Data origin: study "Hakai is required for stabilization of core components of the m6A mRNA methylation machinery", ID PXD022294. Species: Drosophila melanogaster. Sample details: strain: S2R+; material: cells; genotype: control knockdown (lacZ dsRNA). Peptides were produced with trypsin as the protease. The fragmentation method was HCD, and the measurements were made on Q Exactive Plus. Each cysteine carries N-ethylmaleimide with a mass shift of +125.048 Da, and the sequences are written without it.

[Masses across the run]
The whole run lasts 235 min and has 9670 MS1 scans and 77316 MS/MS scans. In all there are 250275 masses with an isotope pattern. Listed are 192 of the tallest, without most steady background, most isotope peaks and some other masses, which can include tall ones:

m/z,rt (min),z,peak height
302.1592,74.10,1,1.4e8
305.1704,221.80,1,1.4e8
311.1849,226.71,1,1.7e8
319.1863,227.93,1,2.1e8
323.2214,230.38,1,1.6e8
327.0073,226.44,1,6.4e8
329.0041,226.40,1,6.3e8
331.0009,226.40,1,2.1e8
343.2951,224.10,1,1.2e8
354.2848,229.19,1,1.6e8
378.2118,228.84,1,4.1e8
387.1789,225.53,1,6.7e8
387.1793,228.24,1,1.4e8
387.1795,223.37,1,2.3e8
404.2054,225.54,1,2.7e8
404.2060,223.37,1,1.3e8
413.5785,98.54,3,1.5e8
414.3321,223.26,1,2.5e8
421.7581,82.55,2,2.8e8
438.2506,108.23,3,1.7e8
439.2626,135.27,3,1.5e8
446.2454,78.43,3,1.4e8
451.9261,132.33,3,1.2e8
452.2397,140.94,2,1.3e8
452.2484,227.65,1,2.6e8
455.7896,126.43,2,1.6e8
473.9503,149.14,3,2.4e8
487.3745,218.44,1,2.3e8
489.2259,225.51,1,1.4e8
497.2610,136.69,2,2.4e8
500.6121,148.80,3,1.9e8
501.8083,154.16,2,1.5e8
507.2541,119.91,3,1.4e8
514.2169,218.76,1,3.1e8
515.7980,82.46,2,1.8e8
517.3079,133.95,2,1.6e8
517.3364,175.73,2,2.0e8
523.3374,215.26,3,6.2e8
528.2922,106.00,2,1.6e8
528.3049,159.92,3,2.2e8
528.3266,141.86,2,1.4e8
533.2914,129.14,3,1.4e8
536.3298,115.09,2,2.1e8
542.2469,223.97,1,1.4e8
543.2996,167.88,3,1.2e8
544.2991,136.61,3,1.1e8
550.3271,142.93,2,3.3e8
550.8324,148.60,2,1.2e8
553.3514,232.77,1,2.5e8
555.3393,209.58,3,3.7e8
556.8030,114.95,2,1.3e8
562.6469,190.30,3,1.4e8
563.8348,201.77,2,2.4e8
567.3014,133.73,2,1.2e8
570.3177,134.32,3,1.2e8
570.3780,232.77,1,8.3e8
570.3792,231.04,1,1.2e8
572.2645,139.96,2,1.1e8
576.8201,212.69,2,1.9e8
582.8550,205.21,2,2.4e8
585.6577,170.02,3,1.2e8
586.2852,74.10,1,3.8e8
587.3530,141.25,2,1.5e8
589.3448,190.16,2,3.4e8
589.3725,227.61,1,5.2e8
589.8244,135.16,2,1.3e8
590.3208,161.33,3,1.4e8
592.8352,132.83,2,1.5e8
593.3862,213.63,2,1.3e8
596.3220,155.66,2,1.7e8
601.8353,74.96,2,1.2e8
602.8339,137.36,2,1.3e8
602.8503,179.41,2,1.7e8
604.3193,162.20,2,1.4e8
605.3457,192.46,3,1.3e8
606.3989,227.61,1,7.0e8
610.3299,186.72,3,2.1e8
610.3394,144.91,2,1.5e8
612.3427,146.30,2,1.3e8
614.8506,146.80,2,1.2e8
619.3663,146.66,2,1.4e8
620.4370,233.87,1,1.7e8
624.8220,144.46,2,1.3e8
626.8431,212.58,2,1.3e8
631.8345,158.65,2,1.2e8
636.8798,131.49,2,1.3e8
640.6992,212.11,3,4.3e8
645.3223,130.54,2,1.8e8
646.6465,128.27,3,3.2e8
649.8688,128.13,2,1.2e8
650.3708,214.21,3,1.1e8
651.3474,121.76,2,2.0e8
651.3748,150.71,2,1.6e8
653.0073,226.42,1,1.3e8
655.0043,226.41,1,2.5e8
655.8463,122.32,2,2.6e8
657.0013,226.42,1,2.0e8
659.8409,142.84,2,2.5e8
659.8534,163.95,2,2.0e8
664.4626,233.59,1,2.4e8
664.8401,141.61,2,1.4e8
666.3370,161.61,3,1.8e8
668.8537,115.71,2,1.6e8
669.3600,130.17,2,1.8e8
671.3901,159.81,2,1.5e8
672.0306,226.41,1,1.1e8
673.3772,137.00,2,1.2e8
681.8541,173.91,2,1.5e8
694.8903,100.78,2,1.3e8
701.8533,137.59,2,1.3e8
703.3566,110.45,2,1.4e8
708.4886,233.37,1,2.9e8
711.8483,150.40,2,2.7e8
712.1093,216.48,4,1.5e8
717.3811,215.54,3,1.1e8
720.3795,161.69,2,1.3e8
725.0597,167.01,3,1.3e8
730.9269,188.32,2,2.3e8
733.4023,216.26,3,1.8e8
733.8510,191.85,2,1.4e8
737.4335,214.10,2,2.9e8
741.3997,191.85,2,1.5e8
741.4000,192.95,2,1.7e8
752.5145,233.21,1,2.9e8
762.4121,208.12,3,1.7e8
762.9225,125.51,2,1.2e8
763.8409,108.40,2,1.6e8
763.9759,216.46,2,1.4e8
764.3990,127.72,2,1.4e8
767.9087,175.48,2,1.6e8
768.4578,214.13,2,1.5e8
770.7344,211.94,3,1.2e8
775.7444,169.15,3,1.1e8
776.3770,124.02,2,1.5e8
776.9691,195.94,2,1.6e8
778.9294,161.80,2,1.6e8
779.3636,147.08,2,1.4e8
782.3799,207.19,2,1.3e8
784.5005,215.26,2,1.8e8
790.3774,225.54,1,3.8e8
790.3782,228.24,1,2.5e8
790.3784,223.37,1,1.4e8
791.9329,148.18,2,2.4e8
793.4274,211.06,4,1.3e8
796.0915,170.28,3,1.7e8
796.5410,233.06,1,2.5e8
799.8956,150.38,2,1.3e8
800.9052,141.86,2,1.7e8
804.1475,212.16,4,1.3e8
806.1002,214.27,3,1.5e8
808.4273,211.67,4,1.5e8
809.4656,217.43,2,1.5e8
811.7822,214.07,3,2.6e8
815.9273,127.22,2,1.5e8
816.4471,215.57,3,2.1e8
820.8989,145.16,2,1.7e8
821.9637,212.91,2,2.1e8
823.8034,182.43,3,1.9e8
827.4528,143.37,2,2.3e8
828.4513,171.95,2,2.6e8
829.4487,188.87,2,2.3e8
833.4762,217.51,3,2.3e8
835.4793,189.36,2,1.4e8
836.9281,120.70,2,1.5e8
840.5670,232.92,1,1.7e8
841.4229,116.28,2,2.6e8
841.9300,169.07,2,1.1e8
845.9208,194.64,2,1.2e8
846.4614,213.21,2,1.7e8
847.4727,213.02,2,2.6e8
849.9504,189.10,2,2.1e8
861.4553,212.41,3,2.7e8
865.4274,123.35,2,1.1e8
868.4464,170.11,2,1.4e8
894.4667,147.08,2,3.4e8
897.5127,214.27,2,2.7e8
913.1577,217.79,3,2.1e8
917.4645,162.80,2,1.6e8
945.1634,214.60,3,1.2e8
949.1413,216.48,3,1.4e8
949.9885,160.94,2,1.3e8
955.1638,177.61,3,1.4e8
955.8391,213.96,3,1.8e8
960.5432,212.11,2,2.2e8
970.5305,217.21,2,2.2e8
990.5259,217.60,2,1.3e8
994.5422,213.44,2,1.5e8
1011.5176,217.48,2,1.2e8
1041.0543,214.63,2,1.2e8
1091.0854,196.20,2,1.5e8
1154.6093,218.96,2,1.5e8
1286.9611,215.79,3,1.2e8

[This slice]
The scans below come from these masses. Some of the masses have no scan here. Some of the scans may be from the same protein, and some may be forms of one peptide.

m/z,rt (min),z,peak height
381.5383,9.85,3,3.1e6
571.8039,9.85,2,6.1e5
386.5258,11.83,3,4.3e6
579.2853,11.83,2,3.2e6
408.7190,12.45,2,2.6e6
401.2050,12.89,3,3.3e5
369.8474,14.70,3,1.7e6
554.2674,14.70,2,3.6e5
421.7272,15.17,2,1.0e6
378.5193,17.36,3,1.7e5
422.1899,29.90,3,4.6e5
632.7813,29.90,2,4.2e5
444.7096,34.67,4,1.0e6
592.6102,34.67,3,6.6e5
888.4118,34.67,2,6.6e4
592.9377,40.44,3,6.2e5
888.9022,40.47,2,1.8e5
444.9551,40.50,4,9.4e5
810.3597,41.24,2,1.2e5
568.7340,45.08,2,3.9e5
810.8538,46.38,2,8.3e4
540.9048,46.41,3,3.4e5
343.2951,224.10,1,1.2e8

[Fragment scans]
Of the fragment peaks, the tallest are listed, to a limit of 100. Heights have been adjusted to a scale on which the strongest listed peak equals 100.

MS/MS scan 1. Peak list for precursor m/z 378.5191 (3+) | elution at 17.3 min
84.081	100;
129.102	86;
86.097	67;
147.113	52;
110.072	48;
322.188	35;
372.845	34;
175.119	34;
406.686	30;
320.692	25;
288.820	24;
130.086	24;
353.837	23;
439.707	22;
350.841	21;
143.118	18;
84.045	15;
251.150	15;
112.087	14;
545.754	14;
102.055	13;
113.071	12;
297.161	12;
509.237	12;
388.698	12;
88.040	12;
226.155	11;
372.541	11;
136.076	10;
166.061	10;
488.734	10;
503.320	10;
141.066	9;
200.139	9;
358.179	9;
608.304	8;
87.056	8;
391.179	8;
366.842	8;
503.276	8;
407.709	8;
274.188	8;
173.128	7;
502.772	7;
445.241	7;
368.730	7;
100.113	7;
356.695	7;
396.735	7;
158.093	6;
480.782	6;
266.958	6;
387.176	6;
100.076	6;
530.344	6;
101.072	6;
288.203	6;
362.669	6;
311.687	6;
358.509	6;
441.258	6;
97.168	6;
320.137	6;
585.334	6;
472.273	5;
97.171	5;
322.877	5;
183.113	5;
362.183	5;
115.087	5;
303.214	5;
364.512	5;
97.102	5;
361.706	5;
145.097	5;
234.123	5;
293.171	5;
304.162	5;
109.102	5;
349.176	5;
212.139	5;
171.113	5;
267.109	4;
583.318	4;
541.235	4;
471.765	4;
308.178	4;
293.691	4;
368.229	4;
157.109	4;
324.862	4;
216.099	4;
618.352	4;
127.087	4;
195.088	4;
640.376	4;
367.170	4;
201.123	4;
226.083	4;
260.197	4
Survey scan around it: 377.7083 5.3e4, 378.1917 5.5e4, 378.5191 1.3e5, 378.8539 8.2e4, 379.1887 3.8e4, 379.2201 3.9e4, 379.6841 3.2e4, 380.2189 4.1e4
Possible peptides: {"[Delta:H(2)C(2)]-GGERDRDFR": "more likely than not, 80%", "something unlisted": "less likely, 20%"}
Annotation: 84.05 (b1); 88.04 (imm(D)); 102.06 (imm(E)); 112.09 (imm(R-NH3)); 113.07 (a2); 141.07 (b2); 157.11 (y1-H2O); 158.09 (y1-NH3); 175.12 (y1); 288.82 (y6+++); 297.16 (y4++); 322.19 (y2); 349.18 (b6++); 350.84 (y8+++); 372.85 (precursor-NH3+++); 406.69 (b7++); 488.73 (y7-NH3++); 541.24 (b5)

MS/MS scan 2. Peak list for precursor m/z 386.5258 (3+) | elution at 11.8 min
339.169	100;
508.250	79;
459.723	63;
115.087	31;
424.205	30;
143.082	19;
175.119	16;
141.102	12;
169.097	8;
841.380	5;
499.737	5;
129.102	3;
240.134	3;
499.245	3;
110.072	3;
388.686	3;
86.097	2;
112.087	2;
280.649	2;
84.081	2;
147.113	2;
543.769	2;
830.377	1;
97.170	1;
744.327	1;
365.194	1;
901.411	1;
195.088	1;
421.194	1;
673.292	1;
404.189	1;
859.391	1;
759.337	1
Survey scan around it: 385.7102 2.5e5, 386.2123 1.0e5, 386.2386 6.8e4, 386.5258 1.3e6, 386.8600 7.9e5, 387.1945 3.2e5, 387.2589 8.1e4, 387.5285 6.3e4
Possible peptides: {"AAPAASERNDR": "almost certain, 99%"}
Annotation: 112.09 (imm(R-NH3)); 115.09 (a2); 141.10 (int AP-CO); 143.08 (b2); 169.10 (int AP); 175.12 (y1); 240.13 (b3); 280.65 (y4++); 339.17 (y9+++); 388.69 (y6++); 404.19 (y3); 424.21 (y7++); 459.72 (y8++); 499.25 (y9-H2O++); 499.74 (y9-NH3++); 508.25 (y9++); 543.77 (y10++); 759.34 (y6-NH3); 830.38 (y7-NH3); 901.41 (y8-NH3)

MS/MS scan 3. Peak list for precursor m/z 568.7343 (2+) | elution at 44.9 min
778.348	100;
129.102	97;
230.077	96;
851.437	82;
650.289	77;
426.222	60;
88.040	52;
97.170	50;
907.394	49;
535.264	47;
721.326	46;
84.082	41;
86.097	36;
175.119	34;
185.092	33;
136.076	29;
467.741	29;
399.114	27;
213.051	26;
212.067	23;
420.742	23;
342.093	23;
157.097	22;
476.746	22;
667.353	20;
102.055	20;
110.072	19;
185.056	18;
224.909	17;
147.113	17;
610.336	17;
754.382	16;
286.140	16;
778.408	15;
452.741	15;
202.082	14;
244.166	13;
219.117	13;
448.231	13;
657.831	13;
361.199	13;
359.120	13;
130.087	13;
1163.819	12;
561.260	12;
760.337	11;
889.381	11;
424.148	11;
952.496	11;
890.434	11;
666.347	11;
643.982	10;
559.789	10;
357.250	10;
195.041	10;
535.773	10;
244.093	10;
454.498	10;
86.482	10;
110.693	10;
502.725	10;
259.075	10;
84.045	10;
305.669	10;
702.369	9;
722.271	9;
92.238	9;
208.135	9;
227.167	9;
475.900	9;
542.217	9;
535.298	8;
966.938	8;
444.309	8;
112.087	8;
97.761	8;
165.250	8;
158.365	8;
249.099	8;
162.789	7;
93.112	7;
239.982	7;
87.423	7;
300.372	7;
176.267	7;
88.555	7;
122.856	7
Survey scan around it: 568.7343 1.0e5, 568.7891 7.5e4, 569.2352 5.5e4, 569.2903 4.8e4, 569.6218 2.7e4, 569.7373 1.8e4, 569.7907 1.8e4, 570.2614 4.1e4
Possible peptides: {"DNEGADSSWR": "almost certain, 99%"}
Annotation: 84.05 (imm(E-H2O)); 88.04 (a1); 102.06 (imm(E)); 112.09 (imm(R-NH3)); 175.12 (y1); 202.08 (a2); 212.07 (b2-H2O); 213.05 (b2-NH3); 230.08 (b2); 244.09 (int GAD); 342.09 (b3-NH3); 359.12 (b3); 361.20 (y2); 399.11 (b4-NH3); 448.23 (y3); 535.26 (y4); 650.29 (y5); 721.33 (y6); 760.34 (y7-H2O); 778.35 (y7); 889.38 (y8-H2O); 907.39 (y8)

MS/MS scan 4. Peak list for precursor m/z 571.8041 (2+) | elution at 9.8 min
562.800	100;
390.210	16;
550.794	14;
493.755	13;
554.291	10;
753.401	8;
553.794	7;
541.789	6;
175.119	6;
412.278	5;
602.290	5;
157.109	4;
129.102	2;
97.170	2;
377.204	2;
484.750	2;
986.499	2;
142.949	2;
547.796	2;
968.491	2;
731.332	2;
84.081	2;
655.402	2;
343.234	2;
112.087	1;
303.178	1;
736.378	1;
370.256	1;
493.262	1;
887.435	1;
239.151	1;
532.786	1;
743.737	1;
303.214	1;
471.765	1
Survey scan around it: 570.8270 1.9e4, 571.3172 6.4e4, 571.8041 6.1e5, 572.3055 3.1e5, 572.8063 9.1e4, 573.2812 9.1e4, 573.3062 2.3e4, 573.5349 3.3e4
Possible peptides: {"VRREPDSQR": "almost certain, 98%"}
Annotation: 112.09 (imm(R-NH3)); 157.11 (y1-H2O); 175.12 (y1); 239.15 (b2-NH3); 303.18 (y2); 377.20 (b6++); 390.21 (y3); 412.28 (b3); 484.75 (b8++); 562.80 (precursor-H2O++); 602.29 (y5); 731.33 (y6); 736.38 (b6-NH3); 753.40 (b6); 887.44 (y7); 968.49 (b8)

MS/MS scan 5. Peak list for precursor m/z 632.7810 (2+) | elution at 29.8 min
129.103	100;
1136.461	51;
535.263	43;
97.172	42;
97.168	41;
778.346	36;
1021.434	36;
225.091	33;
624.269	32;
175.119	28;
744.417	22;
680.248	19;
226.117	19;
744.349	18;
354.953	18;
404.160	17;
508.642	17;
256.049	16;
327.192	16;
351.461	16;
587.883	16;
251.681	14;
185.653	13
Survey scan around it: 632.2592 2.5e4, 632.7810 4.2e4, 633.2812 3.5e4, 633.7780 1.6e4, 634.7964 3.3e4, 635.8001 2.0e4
Compared with scan 3, this peptide measures about 128.09 Da heavier. Shared peaks include that scan's y1, y4 and y7.
Possible peptides: {"KDNEGADSSWR": "almost certain, 99%"}
Annotation: 175.12 (y1); 226.12 (b2-H2O); 535.26 (y4); 624.27 (precursor-NH3++); 778.35 (y7); 1021.43 (y9); 1136.46 (y10)

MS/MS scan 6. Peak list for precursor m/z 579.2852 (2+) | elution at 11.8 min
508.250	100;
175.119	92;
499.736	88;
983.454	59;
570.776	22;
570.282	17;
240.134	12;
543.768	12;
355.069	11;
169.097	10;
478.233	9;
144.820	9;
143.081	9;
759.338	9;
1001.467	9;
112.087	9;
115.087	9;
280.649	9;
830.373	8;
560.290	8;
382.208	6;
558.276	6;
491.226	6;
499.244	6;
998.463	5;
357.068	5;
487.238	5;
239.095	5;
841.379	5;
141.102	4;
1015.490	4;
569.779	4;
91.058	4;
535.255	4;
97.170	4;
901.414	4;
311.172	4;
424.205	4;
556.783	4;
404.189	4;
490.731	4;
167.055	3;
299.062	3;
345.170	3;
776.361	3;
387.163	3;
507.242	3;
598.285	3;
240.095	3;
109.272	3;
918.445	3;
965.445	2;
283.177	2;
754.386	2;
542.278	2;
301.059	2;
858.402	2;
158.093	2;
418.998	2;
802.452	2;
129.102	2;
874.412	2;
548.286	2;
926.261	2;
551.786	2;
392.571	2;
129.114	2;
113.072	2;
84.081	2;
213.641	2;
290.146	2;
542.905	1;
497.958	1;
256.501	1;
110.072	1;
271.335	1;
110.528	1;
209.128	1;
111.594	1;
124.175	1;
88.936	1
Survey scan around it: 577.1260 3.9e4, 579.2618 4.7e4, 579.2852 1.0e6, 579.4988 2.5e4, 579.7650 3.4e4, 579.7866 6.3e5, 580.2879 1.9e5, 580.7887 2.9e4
Same neutral mass as scan 2, in a different charge state and at about the same time. Recurring here: scan 2's b2, b3, y1, y3, y7++, y9++ and y10++.
Possible peptides: {"AAPAASERNDR": "almost certain, 99%"}
Annotation: 112.09 (imm(R-NH3)); 115.09 (a2); 129.11 (imm(R)); 141.10 (int AP-CO); 143.08 (b2); 158.09 (y1-NH3); 169.10 (int AP); 175.12 (y1); 240.13 (b3); 283.18 (a4); 290.15 (y2); 311.17 (b4); 345.17 (y5++); 382.21 (b5); 387.16 (y3-NH3); 404.19 (y3); 424.21 (y7++); 499.24 (y9-H2O++); 499.74 (y9-NH3++); 508.25 (y9++); 535.26 (y10-NH3++); 542.28 (y4-H2O); 543.77 (y10++); 560.29 (y4); 570.28 (precursor-H2O++); 570.78 (precursor-NH3++); 598.29 (b7); 754.39 (b8); 759.34 (y6-NH3); 776.36 (y6); 830.37 (y7-NH3); 901.41 (y8-NH3); 918.45 (y8); 965.45 (b10-H2O); 983.45 (b10); 998.46 (y9-NH3); 1015.49 (y9)

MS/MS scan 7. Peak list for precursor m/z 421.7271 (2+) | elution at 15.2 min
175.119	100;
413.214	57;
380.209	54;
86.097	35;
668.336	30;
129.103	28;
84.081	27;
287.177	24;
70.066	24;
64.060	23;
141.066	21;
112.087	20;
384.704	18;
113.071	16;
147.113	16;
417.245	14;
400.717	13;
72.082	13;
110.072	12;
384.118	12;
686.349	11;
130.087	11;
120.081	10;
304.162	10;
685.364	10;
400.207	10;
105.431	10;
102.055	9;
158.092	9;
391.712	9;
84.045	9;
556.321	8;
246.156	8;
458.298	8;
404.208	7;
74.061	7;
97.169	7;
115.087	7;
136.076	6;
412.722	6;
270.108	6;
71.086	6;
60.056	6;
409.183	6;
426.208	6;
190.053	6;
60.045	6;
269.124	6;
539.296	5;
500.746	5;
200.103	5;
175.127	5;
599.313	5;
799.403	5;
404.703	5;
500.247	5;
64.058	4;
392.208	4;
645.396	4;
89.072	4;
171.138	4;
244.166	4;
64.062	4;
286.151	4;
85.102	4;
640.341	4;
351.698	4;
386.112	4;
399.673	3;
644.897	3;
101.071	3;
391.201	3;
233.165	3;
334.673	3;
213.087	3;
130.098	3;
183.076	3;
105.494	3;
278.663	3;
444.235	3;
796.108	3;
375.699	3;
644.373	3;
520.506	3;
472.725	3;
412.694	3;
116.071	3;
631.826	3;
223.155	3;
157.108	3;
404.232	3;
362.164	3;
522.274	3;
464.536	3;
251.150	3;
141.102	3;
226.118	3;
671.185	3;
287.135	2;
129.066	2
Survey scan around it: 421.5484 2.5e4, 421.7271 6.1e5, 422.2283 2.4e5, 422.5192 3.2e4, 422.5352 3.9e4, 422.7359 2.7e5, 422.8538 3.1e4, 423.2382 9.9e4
Possible peptides: {"[Delta:H(2)C(2)]-GGERIER": "about even, 45%", "[Delta:H(2)C(2)]-GGERLER": "about even, 45%"}
Annotation (best match): 84.05 (b1); 86.10 (imm(L/I)); 102.06 (imm(E)); 112.09 (imm(R-NH3)); 113.07 (a2); 141.07 (b2); 157.11 (y1-H2O); 158.09 (y1-NH3); 175.12 (y1); 270.11 (b3); 278.66 (y4-NH3++); 286.15 (y2-H2O); 287.14 (y2-NH3); 287.18 (y4++); 304.16 (y2); 334.67 (b6++); 351.70 (y5++); 380.21 (y6++); 409.18 (b4-NH3); 412.72 (precursor-H2O++); 413.21 (precursor-NH3++); 417.25 (y3); 426.21 (b4); 539.30 (b5); 556.32 (y4-NH3); 640.34 (a6); 668.34 (b6); 685.36 (y5-NH3)

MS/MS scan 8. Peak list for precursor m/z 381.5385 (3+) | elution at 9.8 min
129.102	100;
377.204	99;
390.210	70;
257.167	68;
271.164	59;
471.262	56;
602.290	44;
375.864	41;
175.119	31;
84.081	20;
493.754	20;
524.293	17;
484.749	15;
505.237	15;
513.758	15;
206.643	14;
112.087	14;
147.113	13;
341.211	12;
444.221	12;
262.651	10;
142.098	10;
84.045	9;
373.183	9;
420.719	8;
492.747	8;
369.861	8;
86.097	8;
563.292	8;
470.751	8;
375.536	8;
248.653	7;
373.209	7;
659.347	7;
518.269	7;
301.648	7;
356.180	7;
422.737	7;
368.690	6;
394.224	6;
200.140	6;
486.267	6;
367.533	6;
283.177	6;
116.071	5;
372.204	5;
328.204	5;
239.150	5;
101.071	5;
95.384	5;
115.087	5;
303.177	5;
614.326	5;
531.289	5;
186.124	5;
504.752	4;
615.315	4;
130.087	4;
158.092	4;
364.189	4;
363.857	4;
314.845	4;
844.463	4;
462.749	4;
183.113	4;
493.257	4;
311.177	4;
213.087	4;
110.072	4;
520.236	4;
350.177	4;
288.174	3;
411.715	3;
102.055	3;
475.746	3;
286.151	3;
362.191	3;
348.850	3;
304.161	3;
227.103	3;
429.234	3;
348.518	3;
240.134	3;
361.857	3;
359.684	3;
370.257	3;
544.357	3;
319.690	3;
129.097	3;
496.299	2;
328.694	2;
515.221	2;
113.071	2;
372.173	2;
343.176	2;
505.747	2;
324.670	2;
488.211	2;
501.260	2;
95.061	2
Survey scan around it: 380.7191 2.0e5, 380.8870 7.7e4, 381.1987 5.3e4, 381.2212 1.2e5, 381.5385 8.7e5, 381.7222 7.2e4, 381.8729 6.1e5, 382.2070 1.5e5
Same neutral mass as scan 4, at another charge and at about the same time. Shared peaks include that scan's b6++, b8++, y1, y2, y3 and y5.
Possible peptides: {"VRREPDSQR": "almost certain, 99%"}
Annotation: 84.05 (imm(E-H2O)); 101.07 (imm(Q)); 102.06 (imm(E)); 112.09 (imm(R-NH3)); 158.09 (y1-NH3); 175.12 (y1); 206.64 (b3++); 213.09 (int PD); 227.10 (int EP); 239.15 (b2-NH3); 262.65 (b4-NH3++); 271.16 (b4++); 286.15 (y2-NH3); 301.65 (y5++); 303.18 (y2); 311.18 (b5-NH3++); 319.69 (b5++); 348.52 (y8+++); 348.85 (y8+++ iso1); 368.69 (b6-NH3++); 373.18 (y3-NH3); 375.54 (precursor-H2O+++); 375.86 (precursor-NH3+++); 377.20 (b6++); 390.21 (y3); 411.72 (b7-H2O++); 420.72 (b7++); 444.22 (y7++); 475.75 (b8-H2O++); 484.75 (b8++); 488.21 (y4-NH3); 505.24 (y4); 513.76 (y8-NH3++); 524.29 (b4-NH3); 602.29 (y5)

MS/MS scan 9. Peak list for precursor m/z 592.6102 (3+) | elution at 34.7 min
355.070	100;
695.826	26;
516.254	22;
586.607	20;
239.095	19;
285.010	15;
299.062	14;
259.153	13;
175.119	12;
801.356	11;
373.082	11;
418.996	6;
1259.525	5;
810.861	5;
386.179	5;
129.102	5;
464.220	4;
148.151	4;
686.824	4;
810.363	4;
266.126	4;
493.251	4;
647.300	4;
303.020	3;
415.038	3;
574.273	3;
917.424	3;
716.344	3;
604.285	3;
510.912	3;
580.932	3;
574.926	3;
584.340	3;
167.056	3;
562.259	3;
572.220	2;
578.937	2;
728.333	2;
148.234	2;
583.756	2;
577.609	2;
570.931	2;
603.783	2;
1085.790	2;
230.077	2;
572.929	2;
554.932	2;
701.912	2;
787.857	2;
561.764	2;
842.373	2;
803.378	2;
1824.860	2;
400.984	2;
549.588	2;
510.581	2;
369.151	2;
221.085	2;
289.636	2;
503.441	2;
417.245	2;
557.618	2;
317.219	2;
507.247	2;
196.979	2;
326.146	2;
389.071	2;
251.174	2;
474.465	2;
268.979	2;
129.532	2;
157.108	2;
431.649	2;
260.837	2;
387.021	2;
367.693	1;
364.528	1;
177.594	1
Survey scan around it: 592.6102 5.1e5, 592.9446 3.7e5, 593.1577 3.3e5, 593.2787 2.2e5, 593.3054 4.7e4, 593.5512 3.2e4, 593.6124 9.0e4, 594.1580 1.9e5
Possible peptides: {"GGDRPSASNGGSSEWRR": "almost certain, 99%"}
Annotation: 157.11 (y1-H2O); 175.12 (y1); 230.08 (b3); 259.15 (y3++); 369.15 (b4-NH3); 386.18 (b4); 516.25 (y14+++); 586.61 (precursor-H2O+++); 603.78 (y11++); 604.29 (y11++ iso1); 647.30 (y12++); 686.82 (y13-H2O++); 695.83 (y13++); 716.34 (y5-NH3); 728.33 (b8); 801.36 (b16++); 803.38 (y6-NH3); 842.37 (b9); 917.42 (y8-NH3); 1259.53 (b14)

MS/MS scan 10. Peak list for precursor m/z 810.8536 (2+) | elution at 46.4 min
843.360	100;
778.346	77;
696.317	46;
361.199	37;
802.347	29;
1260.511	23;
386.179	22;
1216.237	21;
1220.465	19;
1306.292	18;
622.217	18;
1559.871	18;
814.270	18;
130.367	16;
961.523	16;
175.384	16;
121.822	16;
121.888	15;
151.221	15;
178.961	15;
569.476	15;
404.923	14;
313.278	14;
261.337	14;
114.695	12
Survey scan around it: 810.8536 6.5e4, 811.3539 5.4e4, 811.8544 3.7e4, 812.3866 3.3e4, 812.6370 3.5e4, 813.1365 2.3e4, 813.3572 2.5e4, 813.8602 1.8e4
Possible peptides: {"GGDRPSASN[Deamidated]GGSSEWR": "highly likely, 90%"}
Annotation: 361.20 (y2); 386.18 (b4); 696.32 (y13++); 778.35 (y7); 802.35 (precursor-NH3++); 843.36 (b9); 1260.51 (b14)

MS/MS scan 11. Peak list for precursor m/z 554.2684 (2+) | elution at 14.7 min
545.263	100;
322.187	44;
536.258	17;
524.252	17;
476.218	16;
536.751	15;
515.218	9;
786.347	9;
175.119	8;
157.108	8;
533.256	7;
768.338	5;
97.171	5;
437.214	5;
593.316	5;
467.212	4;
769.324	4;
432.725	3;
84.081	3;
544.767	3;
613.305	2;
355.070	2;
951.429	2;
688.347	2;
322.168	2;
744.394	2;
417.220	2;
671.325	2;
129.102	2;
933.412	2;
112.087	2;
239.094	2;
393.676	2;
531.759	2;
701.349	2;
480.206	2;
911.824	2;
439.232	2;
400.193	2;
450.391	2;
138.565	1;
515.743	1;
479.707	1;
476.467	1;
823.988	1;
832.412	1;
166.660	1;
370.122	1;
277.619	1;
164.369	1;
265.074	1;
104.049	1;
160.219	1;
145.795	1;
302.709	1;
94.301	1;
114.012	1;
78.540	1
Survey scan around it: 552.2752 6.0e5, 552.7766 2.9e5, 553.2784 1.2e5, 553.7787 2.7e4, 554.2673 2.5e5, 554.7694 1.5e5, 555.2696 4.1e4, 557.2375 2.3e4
Possible peptides: {"GGERDRDFR": "almost certain, 99%"}
Annotation: 112.09 (imm(R-NH3)); 157.11 (y1-H2O); 175.12 (y1); 322.19 (y2); 393.68 (b7++); 400.19 (b4); 432.73 (y6++); 437.21 (y3); 467.21 (b8++); 515.22 (b5); 545.26 (precursor-H2O++); 593.32 (y4); 671.33 (b6); 768.34 (b7-H2O); 769.32 (b7-NH3); 786.35 (b7); 933.41 (b8)

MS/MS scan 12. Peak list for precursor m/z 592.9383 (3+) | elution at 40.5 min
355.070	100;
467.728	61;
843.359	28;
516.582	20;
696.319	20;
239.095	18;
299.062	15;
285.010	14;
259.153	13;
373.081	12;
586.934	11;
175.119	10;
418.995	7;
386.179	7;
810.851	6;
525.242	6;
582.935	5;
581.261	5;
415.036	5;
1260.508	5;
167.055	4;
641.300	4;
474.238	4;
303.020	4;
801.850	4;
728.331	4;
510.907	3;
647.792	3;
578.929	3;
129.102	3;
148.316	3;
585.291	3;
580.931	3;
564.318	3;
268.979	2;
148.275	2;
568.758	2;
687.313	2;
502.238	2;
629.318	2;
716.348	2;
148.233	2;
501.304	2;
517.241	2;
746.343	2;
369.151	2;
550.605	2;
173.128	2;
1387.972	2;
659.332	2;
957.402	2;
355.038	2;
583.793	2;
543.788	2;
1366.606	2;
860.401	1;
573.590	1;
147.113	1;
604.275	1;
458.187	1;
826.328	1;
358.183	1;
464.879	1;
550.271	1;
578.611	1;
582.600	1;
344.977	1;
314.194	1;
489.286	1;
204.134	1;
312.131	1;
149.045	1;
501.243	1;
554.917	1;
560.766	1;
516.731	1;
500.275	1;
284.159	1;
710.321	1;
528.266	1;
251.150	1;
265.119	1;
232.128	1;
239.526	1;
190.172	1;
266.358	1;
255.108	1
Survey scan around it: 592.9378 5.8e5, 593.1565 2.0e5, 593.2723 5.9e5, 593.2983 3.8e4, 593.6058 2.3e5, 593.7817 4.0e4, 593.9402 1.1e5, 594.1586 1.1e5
Compared with scan 9, the neutral mass is about 0.98 Da heavier. The peaks in common include that scan's b4, b8, y1 and y3++. Moved by the same mass, divided by the ion's charge: scan 9's b9 to 843.36, b14 to 1260.51, b16++ to 801.85, y11++ to 604.28, y12++ to 647.79.
Possible peptides: {"GGDRPSASN[Deamidated]GGSSEWRR": "almost certain, 99%"}
Annotation: 175.12 (y1); 259.15 (y3++); 314.19 (y2-NH3); 358.18 (y5-H2O++); 369.15 (b4-NH3); 386.18 (b4); 458.19 (int PSASN[Deamidated]); 467.73 (y8++); 500.28 (y3-NH3); 516.58 (y14+++); 516.73 (y9-NH3++); 525.24 (y9++); 568.76 (y10++); 586.93 (precursor-H2O+++); 604.28 (y11++); 629.32 (y4-NH3); 641.30 (b7); 647.79 (y12++); 687.31 (y13-H2O++); 696.32 (y13++); 710.32 (b8-H2O); 716.35 (y5-NH3); 728.33 (b8); 801.85 (b16++); 826.33 (b9-NH3); 843.36 (b9); 860.40 (y16++); 957.40 (b11); 1260.51 (b14)

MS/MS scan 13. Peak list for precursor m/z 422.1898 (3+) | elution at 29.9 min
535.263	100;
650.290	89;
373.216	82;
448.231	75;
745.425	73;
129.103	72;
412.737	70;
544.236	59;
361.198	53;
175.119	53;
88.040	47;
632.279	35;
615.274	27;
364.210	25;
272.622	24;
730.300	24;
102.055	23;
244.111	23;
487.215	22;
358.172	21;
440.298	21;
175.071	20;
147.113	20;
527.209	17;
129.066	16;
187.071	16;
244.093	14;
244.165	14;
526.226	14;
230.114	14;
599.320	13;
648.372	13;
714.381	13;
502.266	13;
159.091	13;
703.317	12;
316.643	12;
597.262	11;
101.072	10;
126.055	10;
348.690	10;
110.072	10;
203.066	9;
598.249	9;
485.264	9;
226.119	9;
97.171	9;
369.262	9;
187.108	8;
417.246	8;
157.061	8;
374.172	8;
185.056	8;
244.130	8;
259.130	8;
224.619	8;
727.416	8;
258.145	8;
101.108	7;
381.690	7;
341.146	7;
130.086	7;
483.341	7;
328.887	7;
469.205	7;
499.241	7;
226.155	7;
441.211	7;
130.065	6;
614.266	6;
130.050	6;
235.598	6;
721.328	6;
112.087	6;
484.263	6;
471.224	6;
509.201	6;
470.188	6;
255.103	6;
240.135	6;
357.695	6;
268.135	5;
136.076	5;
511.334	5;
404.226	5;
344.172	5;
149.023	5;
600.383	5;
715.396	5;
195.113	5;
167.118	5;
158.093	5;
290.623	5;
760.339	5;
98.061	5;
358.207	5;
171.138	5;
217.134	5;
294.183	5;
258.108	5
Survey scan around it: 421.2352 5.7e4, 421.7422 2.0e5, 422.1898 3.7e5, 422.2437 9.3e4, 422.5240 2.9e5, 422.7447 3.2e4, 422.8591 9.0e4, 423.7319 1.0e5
Compared with scan 3, the neutral mass is about 128.09 Da heavier. Shared peaks include that scan's y1, y2, y3, y4, y5 and y6. Moved by the same mass: scan 3's b2 to 358.17 (b3 here), b3 to 487.22 (b4 here).
Possible peptides: {"KDNEGADSSWR": "almost certain, 99%"}
Annotation: 88.04 (imm(D)); 101.07 (int GA-CO); 101.11 (a1); 102.06 (imm(E)); 112.09 (imm(R-NH3)); 129.07 (int GA); 157.06 (int SS-H2O); 158.09 (y1-NH3); 159.09 (imm(W)); 175.07 (int SS); 175.12 (y1); 185.06 (int DS-H2O); 187.07 (int EG); 203.07 (int DS); 224.62 (y3++); 226.12 (b2-H2O); 235.60 (b4-NH3++); 244.09 (int NE); 244.11 (b4++); 244.13 (b2); 258.11 (int EGA); 259.13 (y4-H2O++); 268.14 (y4++); 272.62 (b5++); 316.64 (y5-H2O++); 341.15 (b3-NH3); 344.17 (y2-NH3); 358.17 (b3); 361.20 (y2); 448.23 (y3); 469.21 (b4-H2O); 470.19 (b4-NH3); 487.22 (b4); 526.23 (b5-H2O); 527.21 (b5-NH3); 535.26 (y4); 544.24 (b5); 597.26 (b6-H2O); 598.25 (b6-NH3); 615.27 (b6); 632.28 (y5-H2O); 650.29 (y5); 703.32 (y6-H2O); 721.33 (y6); 730.30 (b7); 760.34 (y7-H2O)

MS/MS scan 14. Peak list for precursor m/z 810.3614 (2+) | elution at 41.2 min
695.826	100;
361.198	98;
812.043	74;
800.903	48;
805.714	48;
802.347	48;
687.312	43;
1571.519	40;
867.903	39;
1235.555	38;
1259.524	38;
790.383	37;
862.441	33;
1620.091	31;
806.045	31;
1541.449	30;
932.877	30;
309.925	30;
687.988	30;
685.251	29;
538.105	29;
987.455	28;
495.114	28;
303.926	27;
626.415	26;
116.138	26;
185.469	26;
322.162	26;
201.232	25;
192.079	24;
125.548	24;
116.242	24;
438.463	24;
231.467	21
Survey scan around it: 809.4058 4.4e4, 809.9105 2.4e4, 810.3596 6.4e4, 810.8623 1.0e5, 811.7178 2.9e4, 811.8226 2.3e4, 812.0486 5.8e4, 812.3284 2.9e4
Relative to scan 10, this peptide measures about 0.98 Da lighter. The peaks in common include scan 10's y2. Moved by the same mass, divided by the ion's charge: scan 10's b14 to 1259.52, y13++ to 695.83.
Possible peptides: {"GGDRPSASNGGSSEWR": "about even, 60%", "something unlisted": "about even, 40%"}
Annotation: 361.20 (y2); 687.31 (y13-NH3++); 695.83 (y13++); 1259.52 (b14)

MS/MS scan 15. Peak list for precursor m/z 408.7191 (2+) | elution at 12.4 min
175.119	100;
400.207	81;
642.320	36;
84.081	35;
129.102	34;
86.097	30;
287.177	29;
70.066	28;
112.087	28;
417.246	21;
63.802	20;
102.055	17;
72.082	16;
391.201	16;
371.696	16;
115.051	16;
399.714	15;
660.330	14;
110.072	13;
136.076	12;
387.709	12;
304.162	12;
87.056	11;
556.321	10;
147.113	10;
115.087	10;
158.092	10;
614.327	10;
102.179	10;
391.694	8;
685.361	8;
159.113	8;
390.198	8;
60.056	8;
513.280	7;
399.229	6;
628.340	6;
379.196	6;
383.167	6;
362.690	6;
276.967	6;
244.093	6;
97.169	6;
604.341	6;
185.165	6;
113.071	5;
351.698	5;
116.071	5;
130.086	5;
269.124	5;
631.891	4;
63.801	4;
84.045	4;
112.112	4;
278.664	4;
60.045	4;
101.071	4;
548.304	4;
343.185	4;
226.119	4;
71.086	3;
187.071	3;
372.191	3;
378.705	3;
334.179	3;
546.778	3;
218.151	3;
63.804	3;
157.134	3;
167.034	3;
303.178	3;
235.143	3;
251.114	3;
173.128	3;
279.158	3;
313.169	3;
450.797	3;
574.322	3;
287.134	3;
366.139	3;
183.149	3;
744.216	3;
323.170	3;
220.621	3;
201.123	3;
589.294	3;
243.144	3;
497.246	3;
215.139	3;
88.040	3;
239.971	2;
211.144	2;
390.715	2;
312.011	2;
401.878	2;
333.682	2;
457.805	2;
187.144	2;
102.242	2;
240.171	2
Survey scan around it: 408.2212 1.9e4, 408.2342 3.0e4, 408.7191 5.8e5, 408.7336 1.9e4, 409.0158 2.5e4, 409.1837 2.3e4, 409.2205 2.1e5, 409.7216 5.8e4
Possible peptides: {"GGERIER": "less likely, 35%", "GGERLER": "less likely, 35%", "something unlisted": "less likely, 30%"}
Annotation (best match): 84.05 (imm(E-H2O)); 86.10 (imm(L/I)); 87.06 (a2); 102.06 (imm(E)); 112.09 (imm(R-NH3)); 115.05 (b2); 158.09 (y1-NH3); 175.12 (y1); 187.07 (int GE); 244.09 (b3); 278.66 (y4-NH3++); 287.13 (y2-NH3); 287.18 (y4++); 304.16 (y2); 343.19 (y5-NH3++); 351.70 (y5++); 371.70 (y6-NH3++); 383.17 (b4-NH3); 399.71 (precursor-H2O++); 400.21 (precursor-NH3++); 417.25 (y3); 513.28 (b5); 556.32 (y4-NH3); 614.33 (a6); 642.32 (b6); 685.36 (y5-NH3)

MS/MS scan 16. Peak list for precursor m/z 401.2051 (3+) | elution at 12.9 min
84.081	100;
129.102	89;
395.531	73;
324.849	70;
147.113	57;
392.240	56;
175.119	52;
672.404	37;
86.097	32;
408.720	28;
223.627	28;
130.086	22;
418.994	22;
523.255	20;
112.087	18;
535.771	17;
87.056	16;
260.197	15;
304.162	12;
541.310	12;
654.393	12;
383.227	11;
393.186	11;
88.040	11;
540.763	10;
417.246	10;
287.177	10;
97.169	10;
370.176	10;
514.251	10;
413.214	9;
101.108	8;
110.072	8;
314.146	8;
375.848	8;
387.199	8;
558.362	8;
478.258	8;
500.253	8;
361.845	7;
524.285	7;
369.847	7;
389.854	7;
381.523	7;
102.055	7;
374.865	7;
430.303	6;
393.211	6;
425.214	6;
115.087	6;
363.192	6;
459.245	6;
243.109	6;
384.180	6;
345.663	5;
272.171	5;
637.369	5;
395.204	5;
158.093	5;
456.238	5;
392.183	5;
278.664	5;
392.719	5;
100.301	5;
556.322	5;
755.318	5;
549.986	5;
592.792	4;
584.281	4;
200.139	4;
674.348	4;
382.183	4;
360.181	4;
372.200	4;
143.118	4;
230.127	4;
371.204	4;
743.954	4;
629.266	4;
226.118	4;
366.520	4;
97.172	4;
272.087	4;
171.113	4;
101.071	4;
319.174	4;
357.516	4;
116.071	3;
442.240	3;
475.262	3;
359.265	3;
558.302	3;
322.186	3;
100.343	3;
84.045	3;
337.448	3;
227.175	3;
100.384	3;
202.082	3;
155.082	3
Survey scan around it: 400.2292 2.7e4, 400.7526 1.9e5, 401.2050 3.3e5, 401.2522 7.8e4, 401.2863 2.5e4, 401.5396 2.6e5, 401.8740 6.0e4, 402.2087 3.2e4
Possible peptides: {"NDRGGERIER": "more likely than not, 65%", "something unlisted": "less likely, 35%"}
Annotation: 84.05 (imm(E-H2O)); 86.10 (imm(L/I)); 87.06 (a1); 88.04 (imm(D)); 102.06 (imm(E)); 112.09 (imm(R-NH3)); 158.09 (y1-NH3); 175.12 (y1); 202.08 (a2); 278.66 (y4-NH3++); 287.18 (y4++); 304.16 (y2); 324.85 (y8+++); 363.19 (y9+++); 371.20 (y6-H2O++); 384.18 (b7-H2O++); 393.19 (b7++); 395.20 (precursor-H2O+++); 395.53 (precursor-NH3+++); 408.72 (y7++); 417.25 (y3); 478.26 (y8-NH3++); 514.25 (b9++); 535.77 (y9-NH3++); 556.32 (y4-NH3); 629.27 (b6)
Another precursor seems to contribute: KNQAVLK, 2+, precursor 400.75. Ions: 147.11 (y1); 260.20 (y2); 359.27 (y3); 430.30 (y4); 442.24 (b4); 541.31 (b5); 558.36 (y5); 654.39 (b6); 672.40 (y6)

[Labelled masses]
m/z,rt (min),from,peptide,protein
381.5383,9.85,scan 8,VRREPDSQR,eIF3a
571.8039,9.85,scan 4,VRREPDSQR,eIF3a
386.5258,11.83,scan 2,AAPAASERNDR,eIF3a
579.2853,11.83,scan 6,AAPAASERNDR,eIF3a
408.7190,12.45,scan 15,GGERIER (only a guess),"eIF3a, if the peptide is right"
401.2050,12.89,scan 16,NDRGGERIER (uncertain),"eIF3a, if the peptide is right"
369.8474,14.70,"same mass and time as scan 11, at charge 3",GGERDRDFR,eIF3a
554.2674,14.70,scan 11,GGERDRDFR,eIF3a
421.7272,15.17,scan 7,[Delta:H(2)C(2)]-GGERIER (I or L uncertain),eIF3a
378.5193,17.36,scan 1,[Delta:H(2)C(2)]-GGERDRDFR (uncertain),"eIF3a, if the peptide is right"
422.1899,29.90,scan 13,KDNEGADSSWR,eIF3a
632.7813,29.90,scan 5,KDNEGADSSWR,eIF3a
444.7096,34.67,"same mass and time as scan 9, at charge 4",GGDRPSASNGGSSEWRR,eIF3a
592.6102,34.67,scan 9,GGDRPSASNGGSSEWRR,eIF3a
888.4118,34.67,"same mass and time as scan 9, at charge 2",GGDRPSASNGGSSEWRR,eIF3a
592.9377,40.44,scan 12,GGDRPSASN[Deamidated]GGSSEWRR,eIF3a
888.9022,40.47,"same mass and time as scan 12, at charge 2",GGDRPSASN[Deamidated]GGSSEWRR,eIF3a
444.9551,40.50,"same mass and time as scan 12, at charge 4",GGDRPSASN[Deamidated]GGSSEWRR,eIF3a
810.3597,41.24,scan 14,GGDRPSASNGGSSEWR (uncertain),"eIF3a, if the peptide is right"
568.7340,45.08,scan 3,DNEGADSSWR,eIF3a
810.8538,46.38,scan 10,GGDRPSASN[Deamidated]GGSSEWR,eIF3a
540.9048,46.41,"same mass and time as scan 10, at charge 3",GGDRPSASN[Deamidated]GGSSEWR,eIF3a
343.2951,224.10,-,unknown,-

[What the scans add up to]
- Scans 2, 3, 4, 5, 6, 7, 8, 9, 10, 11, 12 and 13: 8 peptides of Eukaryotic translation initiation factor 3 subunit A (eIF3a, Q9VN25). These scans cover residues 897-931, 959-978 and 998-1006 of its 1140 residues. Scans 1, 14, 15 and 16 may belong here too.